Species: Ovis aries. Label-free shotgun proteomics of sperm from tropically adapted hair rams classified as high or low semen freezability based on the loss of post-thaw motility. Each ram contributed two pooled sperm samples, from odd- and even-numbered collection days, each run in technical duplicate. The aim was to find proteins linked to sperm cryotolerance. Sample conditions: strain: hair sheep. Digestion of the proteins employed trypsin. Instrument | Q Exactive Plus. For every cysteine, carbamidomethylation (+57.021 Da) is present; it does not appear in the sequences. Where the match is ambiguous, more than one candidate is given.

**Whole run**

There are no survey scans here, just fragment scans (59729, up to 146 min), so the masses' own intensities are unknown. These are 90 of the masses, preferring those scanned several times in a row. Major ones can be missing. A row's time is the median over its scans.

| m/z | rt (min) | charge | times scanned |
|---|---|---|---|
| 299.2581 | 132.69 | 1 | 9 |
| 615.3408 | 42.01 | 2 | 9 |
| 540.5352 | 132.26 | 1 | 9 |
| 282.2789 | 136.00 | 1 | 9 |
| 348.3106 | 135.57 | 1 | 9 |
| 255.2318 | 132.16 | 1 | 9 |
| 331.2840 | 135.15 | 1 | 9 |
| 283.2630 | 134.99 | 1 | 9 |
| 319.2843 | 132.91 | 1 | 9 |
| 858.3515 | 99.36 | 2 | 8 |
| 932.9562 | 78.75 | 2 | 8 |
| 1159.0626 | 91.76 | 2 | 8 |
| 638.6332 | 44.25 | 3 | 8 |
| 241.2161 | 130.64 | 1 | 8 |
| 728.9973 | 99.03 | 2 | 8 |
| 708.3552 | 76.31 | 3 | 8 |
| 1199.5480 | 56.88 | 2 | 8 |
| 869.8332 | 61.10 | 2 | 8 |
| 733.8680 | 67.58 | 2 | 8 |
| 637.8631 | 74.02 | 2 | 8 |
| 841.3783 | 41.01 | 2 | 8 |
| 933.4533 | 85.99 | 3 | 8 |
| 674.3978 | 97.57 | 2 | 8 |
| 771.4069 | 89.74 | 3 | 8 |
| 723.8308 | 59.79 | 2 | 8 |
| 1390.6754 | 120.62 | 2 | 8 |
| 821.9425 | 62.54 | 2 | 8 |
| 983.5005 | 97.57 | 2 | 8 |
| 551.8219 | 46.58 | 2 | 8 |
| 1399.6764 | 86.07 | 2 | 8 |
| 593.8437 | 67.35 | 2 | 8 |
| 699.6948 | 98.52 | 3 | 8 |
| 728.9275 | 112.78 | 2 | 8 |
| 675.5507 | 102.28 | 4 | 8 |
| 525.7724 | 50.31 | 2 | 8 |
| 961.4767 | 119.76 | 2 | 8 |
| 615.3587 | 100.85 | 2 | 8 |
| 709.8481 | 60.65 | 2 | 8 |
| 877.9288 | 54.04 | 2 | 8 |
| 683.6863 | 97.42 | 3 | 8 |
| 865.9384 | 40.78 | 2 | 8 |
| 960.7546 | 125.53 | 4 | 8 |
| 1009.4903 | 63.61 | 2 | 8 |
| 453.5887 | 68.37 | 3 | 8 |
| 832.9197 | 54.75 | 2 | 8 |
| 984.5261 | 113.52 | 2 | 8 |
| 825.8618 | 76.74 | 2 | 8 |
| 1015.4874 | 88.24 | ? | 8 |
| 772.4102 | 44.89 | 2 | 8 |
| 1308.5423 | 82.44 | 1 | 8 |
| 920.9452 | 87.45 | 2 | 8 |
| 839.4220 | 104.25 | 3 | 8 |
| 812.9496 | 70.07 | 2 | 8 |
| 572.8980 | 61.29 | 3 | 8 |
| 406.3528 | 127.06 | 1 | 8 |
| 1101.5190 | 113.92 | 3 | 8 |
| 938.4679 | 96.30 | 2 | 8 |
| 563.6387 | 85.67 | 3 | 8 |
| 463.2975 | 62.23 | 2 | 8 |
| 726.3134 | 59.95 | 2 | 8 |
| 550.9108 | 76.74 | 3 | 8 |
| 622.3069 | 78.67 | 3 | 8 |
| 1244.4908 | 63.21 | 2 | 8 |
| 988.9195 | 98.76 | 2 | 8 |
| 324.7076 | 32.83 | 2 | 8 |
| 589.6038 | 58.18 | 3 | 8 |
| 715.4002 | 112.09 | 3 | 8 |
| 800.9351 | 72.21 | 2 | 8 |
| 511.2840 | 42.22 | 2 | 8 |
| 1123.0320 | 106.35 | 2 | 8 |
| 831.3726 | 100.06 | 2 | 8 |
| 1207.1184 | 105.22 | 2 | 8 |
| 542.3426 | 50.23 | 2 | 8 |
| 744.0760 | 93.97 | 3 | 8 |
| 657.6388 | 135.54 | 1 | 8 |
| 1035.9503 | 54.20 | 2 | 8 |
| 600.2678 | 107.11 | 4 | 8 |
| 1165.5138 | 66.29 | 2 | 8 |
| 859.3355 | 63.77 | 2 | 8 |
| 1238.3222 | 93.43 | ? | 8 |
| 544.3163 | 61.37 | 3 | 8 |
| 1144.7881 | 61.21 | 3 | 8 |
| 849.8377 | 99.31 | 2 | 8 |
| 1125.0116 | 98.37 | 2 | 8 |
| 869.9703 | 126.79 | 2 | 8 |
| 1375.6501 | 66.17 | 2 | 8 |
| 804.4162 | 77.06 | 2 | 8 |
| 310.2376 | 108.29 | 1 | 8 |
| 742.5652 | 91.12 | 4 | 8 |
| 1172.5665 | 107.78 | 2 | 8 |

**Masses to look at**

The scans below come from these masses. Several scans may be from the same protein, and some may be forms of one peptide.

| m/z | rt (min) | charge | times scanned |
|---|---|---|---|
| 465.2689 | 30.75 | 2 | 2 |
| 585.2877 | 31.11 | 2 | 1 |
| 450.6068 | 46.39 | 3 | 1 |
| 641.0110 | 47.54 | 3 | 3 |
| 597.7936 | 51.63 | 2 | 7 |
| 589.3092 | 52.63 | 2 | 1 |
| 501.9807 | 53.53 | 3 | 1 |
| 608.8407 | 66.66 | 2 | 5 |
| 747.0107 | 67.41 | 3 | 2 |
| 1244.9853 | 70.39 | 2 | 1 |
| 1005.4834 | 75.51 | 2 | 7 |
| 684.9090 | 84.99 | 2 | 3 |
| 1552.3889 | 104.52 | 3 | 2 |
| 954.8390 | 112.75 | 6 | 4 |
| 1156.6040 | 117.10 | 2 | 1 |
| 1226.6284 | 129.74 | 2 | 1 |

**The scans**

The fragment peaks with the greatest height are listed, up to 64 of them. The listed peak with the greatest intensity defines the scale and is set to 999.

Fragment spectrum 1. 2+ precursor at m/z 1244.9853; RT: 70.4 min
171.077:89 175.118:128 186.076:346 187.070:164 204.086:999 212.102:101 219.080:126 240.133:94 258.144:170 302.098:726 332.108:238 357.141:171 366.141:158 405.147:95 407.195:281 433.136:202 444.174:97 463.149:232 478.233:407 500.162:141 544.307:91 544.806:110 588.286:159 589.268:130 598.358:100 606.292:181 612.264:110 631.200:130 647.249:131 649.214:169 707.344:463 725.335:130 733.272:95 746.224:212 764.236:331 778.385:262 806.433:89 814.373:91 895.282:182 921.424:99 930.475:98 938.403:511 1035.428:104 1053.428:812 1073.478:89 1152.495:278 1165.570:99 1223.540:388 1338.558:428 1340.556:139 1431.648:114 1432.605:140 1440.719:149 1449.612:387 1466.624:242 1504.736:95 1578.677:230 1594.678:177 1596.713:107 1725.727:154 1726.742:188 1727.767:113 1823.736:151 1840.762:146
Possible peptides:
1) N[Deamidated]ADMSEDMQQDAVDCATQAMEK: secure, 98%
Protein: Dynein light chain (JEQ12_003409, A0A836A9J2)
Marked peaks:
b2 187.070
int MS 219.080
y2-H2O 258.144
b3 302.098
int SED 332.108
a4 405.147
y3 407.195
b4 433.136
int DMSE 463.149
y4 478.233
y5-H2O 588.286
y5-NH3 589.268
y5 606.292
y11++ 612.264
b6-H2O 631.200
b6 649.214
y6 707.344
b7-H2O 746.224
b7 764.236
y7 778.385
b8 895.282
y8 938.403
y9-H2O 1035.428
y9 1053.428
y10 1152.495
y11 1223.540
y12 1338.558
y13-NH3 1449.612
y13 1466.624
y14 1594.678
y15 1725.727
y15 isotope 1726.742
y16-NH3 1823.736
y16 1840.762

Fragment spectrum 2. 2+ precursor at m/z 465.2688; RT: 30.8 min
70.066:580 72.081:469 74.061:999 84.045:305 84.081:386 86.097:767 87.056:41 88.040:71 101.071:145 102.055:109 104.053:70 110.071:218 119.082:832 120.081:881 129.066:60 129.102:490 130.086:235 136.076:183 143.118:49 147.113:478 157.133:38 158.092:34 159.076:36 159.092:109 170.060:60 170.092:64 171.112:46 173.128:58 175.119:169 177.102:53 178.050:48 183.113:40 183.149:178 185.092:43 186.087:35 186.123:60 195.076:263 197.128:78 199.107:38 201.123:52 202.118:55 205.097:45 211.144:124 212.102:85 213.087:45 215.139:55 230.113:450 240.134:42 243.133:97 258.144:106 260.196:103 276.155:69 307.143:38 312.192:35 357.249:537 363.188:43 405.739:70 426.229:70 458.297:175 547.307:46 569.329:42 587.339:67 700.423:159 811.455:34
Possible peptides:
1) TQLETPLK: secure, 99%
Protein: C-reactive protein (CRP, A0AC11DII0)
Marked peaks:
immonium P 70.066
a1 74.061
immonium E-H2O 84.045
immonium K-NH3 84.081
immonium L/I 86.097
immonium Q 101.071
immonium E 102.055
y1-H2O 129.102
y1-NH3 130.086
y1 147.113
int TP-CO 171.112
int PL-CO 183.149
int TP 199.107
a2 202.118
int PL 211.144
b2-H2O 212.102
b2-NH3 213.087
int LE-CO 215.139
b2 230.113
int LE 243.133
y2 260.196
int TPL 312.192
y3 357.249
y7-H2O++ 405.739
y4 458.297
y5-H2O 569.329
y5 587.339
y6 700.423
y7-NH3 811.455

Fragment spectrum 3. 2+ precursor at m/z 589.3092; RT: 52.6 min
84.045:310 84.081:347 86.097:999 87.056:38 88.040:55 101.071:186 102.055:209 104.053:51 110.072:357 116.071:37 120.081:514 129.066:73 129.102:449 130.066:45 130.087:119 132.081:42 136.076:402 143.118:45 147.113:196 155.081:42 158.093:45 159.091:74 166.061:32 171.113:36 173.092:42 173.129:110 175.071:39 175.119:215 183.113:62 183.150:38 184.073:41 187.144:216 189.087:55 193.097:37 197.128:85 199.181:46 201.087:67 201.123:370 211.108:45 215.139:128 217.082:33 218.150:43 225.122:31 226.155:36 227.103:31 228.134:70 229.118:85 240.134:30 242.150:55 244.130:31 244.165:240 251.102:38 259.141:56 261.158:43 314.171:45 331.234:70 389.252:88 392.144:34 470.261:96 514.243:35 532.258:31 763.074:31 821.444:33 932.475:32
Possible peptides:
1) DLQEDFVLAK: secure, 99%
Protein: RIB43A-like with coiled-coils protein 2 (JEQ12_015233, A0A836AIC8)
Marked peaks:
immonium E-H2O 84.045
immonium K-NH3 84.081
immonium L/I 86.097
a1 88.040
immonium Q 101.071
immonium E 102.055
immonium F 120.081
y1-H2O 129.102
y1-NH3 130.087
y1 147.113
a2 201.123
b2-H2O 211.108
y2 218.150
b2 229.118
y3 331.234
int EDF 392.144
y7 821.444
y8-NH3 932.475

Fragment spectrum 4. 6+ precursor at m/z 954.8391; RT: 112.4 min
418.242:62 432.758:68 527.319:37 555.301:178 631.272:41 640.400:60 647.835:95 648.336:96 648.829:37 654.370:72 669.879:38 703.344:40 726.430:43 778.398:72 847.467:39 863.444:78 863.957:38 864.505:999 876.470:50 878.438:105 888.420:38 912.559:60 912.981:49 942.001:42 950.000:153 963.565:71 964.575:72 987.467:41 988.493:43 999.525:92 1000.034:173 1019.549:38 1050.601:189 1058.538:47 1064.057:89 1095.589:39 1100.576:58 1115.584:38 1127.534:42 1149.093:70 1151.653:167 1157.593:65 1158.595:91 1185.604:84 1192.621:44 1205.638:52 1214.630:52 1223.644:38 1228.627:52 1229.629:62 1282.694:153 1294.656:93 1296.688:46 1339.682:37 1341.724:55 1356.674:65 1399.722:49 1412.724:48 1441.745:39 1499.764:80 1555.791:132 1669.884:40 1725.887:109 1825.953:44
Possible peptides: no confident match

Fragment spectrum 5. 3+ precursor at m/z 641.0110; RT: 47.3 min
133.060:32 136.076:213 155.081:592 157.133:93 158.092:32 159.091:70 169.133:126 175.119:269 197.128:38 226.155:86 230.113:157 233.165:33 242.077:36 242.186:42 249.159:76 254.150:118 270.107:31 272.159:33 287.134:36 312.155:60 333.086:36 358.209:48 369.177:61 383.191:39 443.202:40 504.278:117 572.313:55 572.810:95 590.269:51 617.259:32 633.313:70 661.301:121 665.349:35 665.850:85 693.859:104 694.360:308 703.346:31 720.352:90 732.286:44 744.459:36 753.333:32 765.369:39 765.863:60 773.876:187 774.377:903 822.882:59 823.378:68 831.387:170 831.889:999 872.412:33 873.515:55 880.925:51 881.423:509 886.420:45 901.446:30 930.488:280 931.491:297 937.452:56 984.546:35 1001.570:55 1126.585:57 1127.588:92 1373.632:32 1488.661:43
Possible peptides: no reliable match

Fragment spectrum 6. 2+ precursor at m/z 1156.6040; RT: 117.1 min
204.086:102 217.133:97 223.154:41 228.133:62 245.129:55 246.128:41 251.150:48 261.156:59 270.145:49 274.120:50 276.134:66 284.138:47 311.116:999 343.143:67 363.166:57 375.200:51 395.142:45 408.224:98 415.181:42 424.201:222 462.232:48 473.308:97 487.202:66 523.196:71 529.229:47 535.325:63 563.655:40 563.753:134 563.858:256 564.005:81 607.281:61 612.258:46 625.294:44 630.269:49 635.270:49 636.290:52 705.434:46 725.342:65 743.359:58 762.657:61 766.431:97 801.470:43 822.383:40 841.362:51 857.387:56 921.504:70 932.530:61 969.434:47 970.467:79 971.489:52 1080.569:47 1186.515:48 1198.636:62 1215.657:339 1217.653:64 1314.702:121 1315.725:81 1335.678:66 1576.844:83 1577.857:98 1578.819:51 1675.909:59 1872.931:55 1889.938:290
Possible peptides: no reliable match

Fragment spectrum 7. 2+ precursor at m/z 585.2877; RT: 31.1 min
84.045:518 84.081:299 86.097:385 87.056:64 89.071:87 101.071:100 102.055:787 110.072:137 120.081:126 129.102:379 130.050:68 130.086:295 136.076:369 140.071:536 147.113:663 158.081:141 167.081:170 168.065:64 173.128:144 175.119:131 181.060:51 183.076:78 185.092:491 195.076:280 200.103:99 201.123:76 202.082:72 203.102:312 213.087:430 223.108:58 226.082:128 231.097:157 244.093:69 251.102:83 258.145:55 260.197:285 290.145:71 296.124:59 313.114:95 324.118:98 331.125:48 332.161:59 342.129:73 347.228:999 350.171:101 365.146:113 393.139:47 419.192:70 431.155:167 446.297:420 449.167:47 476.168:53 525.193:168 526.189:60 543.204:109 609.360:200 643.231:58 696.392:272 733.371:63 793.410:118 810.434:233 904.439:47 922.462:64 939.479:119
Possible peptides:
1) ETENSYVSLK: secure, 99%
Protein: C-reactive protein (CRP, A0AC11DII0)
Marked peaks:
immonium E-H2O 84.045
immonium K-NH3 84.081
immonium L/I 86.097
immonium N 87.056
a1 102.055
y1-H2O 129.102
y1-NH3 130.086
immonium Y 136.076
y1 147.113
int SL-CO 173.128
int SL 201.123
int NS 202.082
a2 203.102
b2-H2O 213.087
int SY-CO 223.108
int EN-H2O 226.082
b2 231.097
int EN 244.093
int SY 251.102
y2 260.197
int ENS-H2O 313.114
int ENS 331.125
int SYV-H2O 332.161
b3-H2O 342.129
y3 347.228
int SYV 350.171
int NSY 365.146
y4 446.297
b5-H2O 543.204
y5 609.360
y6 696.392
y7-NH3 793.410
y7 810.434
y8 939.479

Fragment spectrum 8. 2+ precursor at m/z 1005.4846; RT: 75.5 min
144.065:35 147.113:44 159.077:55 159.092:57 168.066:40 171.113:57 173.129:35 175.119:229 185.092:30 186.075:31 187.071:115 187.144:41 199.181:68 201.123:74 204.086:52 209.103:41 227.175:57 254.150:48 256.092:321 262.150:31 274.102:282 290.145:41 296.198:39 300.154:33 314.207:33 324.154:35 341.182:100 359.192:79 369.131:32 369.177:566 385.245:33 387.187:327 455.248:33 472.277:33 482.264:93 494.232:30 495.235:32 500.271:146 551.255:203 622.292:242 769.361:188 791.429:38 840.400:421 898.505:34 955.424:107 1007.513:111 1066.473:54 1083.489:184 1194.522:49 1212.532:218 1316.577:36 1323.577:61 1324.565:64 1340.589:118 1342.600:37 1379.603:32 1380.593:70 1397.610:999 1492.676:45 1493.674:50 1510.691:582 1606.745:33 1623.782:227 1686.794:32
Possible peptides:
1) DASIILGQEQDAFAGGFDR: secure, 99%
Protein: C-reactive protein (CRP, A0AC11DII0)
Marked peaks:
a2 159.077
int LG 171.113
int SI-CO 173.129
y1 175.119
b2 187.071
int II-CO 199.181
int SI 201.123
int II 227.175
b3-H2O 256.092
b3 274.102
y2 290.145
int SII-H2O 296.198
int SII 314.207
a4 359.192
b4-H2O 369.177
int ASII 385.245
b4 387.187
a5 472.277
b5-H2O 482.264
y4 494.232
b5 500.271
y5 551.255
y6 622.292
y7 769.361
y8 840.400
y9 955.424
y10 1083.489
y11-H2O 1194.522
y11 1212.532
y12 1340.589
y13-H2O 1379.603
y13-NH3 1380.593
y13 1397.610
y14-H2O 1492.676
y14-NH3 1493.674
y14 1510.691
y15-NH3 1606.745
y15 1623.782

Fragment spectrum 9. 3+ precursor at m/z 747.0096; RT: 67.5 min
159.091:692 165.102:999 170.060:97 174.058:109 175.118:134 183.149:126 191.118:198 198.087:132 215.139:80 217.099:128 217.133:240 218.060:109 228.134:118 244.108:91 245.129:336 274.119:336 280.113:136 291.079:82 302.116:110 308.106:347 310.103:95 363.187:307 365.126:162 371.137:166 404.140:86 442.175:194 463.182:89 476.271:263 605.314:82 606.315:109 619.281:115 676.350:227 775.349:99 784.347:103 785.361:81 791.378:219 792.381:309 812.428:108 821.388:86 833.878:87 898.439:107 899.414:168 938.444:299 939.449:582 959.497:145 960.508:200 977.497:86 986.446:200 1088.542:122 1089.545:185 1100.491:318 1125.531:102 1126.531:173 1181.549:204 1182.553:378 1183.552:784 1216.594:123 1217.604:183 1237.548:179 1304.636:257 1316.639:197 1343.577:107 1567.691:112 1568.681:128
Possible peptides:
1) [Acetyl]-MQSALVGSWHNSGFYGHYR: secure, 99%
Protein: Domain of unknown function with conserved HDNR motif domain-containing protein (JEQ12_008474, A0A835ZNR9)
Marked peaks:
immonium W 159.091
b1 174.058
y1 175.118
a2 274.119
b2 302.116
b3-H2O 371.137
b4-H2O 442.175
y10++ 619.281
y13++ 784.347
y14++ 833.878
y7 899.414
y8 986.446
y9 1100.491
y10 1237.548
y13 1567.691

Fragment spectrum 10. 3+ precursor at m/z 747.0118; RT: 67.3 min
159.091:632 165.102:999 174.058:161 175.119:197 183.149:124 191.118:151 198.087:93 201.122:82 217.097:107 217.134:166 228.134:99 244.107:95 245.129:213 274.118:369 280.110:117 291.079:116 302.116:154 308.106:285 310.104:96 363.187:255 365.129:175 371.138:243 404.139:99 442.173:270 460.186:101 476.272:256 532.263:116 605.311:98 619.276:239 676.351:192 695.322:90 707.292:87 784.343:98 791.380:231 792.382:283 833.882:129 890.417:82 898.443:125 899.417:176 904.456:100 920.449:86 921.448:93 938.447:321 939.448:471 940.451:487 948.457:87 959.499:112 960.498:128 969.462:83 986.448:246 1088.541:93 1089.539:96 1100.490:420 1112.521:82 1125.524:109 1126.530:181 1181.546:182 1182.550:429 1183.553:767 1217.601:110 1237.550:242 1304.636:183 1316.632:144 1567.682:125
The same precursor as scan 9 and at about the same time. Shared peaks include scan 9's y7, y8, y9, y10, y10++, y13, y13++ and y14++.
Possible peptides:
1) [Acetyl]-MQSALVGSWHNSGFYGHYR: secure, 99%
Protein: Domain of unknown function with conserved HDNR motif domain-containing protein (JEQ12_008474, A0A835ZNR9)
Marked peaks:
immonium W 159.091
b1 174.058
y1 175.119
a2 274.118
b2 302.116
b3-H2O 371.138
b4-H2O 442.173
b4 460.186
y4 532.263
y10++ 619.276
y5 695.322
y13++ 784.343
y14++ 833.882
y15++ 890.417
y7 899.417
y17++ 969.462
y8 986.448
y9 1100.490
y10 1237.550
y13 1567.682

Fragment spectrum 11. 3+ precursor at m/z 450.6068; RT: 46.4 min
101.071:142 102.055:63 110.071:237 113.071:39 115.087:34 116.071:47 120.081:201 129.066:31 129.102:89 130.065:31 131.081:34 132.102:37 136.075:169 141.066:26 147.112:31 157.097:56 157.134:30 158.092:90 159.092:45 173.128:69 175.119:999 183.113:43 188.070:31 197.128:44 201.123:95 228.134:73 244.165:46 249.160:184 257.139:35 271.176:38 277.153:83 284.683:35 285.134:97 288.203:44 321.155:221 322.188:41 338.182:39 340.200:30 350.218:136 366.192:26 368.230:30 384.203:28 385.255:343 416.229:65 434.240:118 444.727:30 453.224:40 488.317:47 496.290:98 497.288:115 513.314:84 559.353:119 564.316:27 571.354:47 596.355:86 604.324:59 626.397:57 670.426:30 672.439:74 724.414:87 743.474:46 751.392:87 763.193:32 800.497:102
Possible peptides:
1) LVHFVQIQPLR: secure, 99%
Protein: Domain of unknown function with conserved HDNR motif domain-containing protein (JEQ12_008474, A0A835ZNR9)
Marked peaks:
immonium Q 101.071
immonium H 110.071
immonium F 120.081
y1-NH3 158.092
y1 175.119
int VQ 228.134
int HF-CO 257.139
y2-NH3 271.176
int HF 285.134
y2 288.203
b3 350.218
y3-NH3 368.230
int VHF 384.203
y3 385.255
y4-NH3 496.290
b4 497.288
y4 513.314
b5 596.355
y5 626.397
b6 724.414

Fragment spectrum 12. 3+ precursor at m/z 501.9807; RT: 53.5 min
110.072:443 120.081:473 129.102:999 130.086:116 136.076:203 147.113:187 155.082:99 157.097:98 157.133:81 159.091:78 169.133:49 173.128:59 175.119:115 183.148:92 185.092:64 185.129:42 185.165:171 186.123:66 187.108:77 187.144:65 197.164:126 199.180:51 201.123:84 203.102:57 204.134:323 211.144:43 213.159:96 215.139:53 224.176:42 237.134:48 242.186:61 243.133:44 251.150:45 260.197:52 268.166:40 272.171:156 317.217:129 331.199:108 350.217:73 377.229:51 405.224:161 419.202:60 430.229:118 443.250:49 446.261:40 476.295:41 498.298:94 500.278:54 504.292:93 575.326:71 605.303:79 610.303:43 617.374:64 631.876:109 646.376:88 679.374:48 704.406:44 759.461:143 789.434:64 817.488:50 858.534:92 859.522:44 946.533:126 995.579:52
Possible peptides:
1) KIPGIHVLSLEIGK: secure, 99%
Protein: Palmitoyl-protein thioesterase 1 (PPT1, A0AC11CQ25)
Marked peaks:
immonium H 110.072
y1-H2O 129.102
y1-NH3 130.086
y1 147.113
y2-H2O 186.123
y2-NH3 187.108
y2 204.134
b2-H2O 224.176
b2 242.186
int IPG 268.166
y3 317.217
int IHV 350.217
int PGIH 405.224
int LSLE 443.250
y4 446.261
y9++ 498.298
int PGIHV 504.292
int PGIHVL 617.374
y12++ 631.876
y6 646.376
y7 759.461
y8 858.534
y9 995.579

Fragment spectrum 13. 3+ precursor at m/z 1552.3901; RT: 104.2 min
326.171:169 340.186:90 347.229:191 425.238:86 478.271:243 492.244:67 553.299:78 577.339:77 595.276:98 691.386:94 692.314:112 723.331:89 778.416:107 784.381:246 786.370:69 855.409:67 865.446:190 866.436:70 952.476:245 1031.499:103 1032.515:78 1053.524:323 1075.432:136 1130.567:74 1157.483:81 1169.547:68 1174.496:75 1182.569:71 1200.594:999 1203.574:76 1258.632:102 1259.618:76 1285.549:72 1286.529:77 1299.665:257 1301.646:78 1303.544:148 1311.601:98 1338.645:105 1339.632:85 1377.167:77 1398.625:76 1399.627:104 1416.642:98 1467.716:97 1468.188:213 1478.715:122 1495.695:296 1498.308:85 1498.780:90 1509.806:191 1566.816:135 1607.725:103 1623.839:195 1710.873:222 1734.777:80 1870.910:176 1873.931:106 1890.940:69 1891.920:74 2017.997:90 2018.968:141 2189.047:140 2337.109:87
Possible peptides: unknown

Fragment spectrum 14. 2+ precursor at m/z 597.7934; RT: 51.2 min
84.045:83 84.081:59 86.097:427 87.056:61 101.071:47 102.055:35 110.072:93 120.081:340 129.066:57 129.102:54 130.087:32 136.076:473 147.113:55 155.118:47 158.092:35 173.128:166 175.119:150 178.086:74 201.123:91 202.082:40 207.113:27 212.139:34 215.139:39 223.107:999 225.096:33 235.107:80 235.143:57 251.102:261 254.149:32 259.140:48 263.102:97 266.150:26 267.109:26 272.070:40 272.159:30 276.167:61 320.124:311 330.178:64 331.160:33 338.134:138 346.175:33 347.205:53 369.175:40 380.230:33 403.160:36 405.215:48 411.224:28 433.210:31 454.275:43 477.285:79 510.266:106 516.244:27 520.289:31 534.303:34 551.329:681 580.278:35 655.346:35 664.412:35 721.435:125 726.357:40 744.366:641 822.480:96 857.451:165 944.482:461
Possible peptides:
1) SYSIFSYATR: secure, 99%
Protein: C-reactive protein (CRP, A0AC11DII0)
Marked peaks:
immonium L/I 86.097
immonium F 120.081
immonium Y 136.076
y1-NH3 158.092
int SI-CO 173.128
y1 175.119
int SI 201.123
int FS-CO 207.113
a2 223.107
int FS 235.107
b2 251.102
y2-NH3 259.140
y2 276.167
b3-H2O 320.124
y3-NH3 330.178
b3 338.134
y3 347.205
b4-H2O 433.210
y4 510.266
b5-H2O 580.278
y6-H2O 726.357
y6 744.366
y7 857.451
y8 944.482

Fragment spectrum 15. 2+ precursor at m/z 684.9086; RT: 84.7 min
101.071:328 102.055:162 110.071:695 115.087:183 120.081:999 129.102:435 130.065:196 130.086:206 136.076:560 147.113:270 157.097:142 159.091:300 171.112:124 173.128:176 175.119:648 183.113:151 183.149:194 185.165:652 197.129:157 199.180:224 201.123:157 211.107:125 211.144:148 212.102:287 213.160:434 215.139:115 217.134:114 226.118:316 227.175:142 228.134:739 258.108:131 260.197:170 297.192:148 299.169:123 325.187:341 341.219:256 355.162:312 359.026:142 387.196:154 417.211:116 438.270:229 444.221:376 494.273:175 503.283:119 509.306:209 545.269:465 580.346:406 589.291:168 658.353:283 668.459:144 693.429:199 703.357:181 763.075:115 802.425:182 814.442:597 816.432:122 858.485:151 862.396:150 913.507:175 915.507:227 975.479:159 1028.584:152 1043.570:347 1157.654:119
Possible peptides:
1) LNIIIVAEGAIDK: probable, 90%
Marked peaks:
immonium E 102.055
y1-H2O 129.102
y1-NH3 130.086
y1 147.113
b2-NH3 211.107
b2 228.134
b3 341.219
y5 503.283
y7 703.357
y8 802.425
y9 915.507
y10 1028.584

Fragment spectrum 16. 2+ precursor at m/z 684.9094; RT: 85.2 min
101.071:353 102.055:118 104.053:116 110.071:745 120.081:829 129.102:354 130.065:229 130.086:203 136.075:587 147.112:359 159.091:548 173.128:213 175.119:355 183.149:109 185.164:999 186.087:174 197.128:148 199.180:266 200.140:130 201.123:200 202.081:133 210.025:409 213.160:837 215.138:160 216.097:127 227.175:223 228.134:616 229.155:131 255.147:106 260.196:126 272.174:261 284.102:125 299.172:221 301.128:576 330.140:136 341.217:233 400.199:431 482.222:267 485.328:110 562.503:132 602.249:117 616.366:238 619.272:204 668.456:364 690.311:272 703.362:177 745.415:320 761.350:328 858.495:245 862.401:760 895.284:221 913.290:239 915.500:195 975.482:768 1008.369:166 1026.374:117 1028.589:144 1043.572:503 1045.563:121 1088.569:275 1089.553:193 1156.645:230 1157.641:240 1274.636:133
Possible peptides:
1) VLLGQLEQDLLK: secure, 99%
Protein: Cilia- and flagella-associated protein 157 (JEQ12_013531, A0A836D6Z5)
Marked peaks:
immonium Q 101.071
immonium E 102.055
y1-H2O 129.102
y1-NH3 130.086
y1 147.112
a2 185.164
b2 213.160
y2 260.196
int LGQ 299.172
y5 616.366
y6 745.415
y7 858.495
y9 1043.572
y10 1156.645
y10 isotope 1157.641

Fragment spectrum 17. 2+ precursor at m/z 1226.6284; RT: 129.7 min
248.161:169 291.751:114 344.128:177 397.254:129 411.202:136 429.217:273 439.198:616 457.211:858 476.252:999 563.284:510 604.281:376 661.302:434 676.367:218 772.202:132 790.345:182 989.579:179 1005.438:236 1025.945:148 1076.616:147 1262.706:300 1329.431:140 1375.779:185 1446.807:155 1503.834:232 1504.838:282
Possible peptides: no confident match

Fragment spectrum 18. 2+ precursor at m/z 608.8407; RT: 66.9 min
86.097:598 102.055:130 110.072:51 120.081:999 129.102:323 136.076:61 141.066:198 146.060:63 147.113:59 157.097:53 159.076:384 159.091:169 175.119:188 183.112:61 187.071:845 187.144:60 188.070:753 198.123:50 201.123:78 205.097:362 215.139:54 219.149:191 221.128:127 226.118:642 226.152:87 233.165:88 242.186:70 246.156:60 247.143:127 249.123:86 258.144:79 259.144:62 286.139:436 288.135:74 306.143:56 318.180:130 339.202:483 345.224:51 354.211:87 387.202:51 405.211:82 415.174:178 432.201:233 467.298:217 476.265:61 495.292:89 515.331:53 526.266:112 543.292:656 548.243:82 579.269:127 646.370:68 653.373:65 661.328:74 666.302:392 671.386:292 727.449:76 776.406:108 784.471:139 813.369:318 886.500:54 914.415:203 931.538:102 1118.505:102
Possible peptides:
1) GEVFIKPQLW: secure, 99%
Protein: C-reactive protein (CRP, A0AC11DII0)
Marked peaks:
immonium L/I 86.097
immonium E 102.055
immonium F 120.081
a2 159.076
immonium W 159.091
b2 187.071
int PQ-CO 198.123
y1 205.097
int VF-CO 219.149
int PQ 226.118
int IK 242.186
int VF 247.143
a3 258.144
b3 286.139
y2 318.180
int PQL 339.202
int KPQ 354.211
int IKPQ 467.298
y4-NH3 526.266
y4 543.292
y5 671.386
y6 784.471
y7 931.538

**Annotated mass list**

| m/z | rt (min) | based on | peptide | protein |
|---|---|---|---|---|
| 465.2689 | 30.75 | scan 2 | TQLETPLK | CRP |
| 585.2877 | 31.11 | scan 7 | ETENSYVSLK | CRP |
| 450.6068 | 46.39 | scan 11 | LVHFVQIQPLR | Domain of unknown function with conserved HDNR motif domain-containing protein (A0A835ZNR9) |
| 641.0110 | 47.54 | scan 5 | not assigned | - |
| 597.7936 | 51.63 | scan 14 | SYSIFSYATR | CRP |
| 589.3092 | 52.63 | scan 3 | DLQEDFVLAK | RIB43A-like with coiled-coils protein 2 (A0A836AIC8) |
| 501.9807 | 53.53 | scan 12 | KIPGIHVLSLEIGK | PPT1 |
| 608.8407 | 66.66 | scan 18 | GEVFIKPQLW | CRP |
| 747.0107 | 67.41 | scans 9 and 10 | [Acetyl]-MQSALVGSWHNSGFYGHYR | Domain of unknown function with conserved HDNR motif domain-containing protein (A0A835ZNR9) |
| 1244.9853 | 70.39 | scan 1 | N[Deamidated]ADMSEDMQQDAVDCATQAMEK | Dynein light chain (A0A836A9J2) |
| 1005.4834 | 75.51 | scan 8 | DASIILGQEQDAFAGGFDR | CRP |
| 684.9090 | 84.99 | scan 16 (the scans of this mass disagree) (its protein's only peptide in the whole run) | VLLGQLEQDLLK | Cilia- and flagella-associated protein 157 (A0A836D6Z5) (rests on one peptide) |
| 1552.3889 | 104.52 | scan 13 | not assigned | - |
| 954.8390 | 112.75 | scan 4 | not assigned | - |
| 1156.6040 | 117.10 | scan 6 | not assigned | - |
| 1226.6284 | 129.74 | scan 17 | not assigned | - |

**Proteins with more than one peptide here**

- Scans 2, 7, 8, 14 and 18: 5 peptides of C-reactive protein (CRP, A0AC11DII0). These scans cover residues 33-50, 67-76, 149-167 and 215-224 of its 224 residues.
- Scans 9, 10 and 11: 2 peptides of Domain of unknown function with conserved HDNR motif domain-containing protein (JEQ12_008474, A0A835ZNR9). These scans cover residues 1-19 and 120-130 of its 197 residues.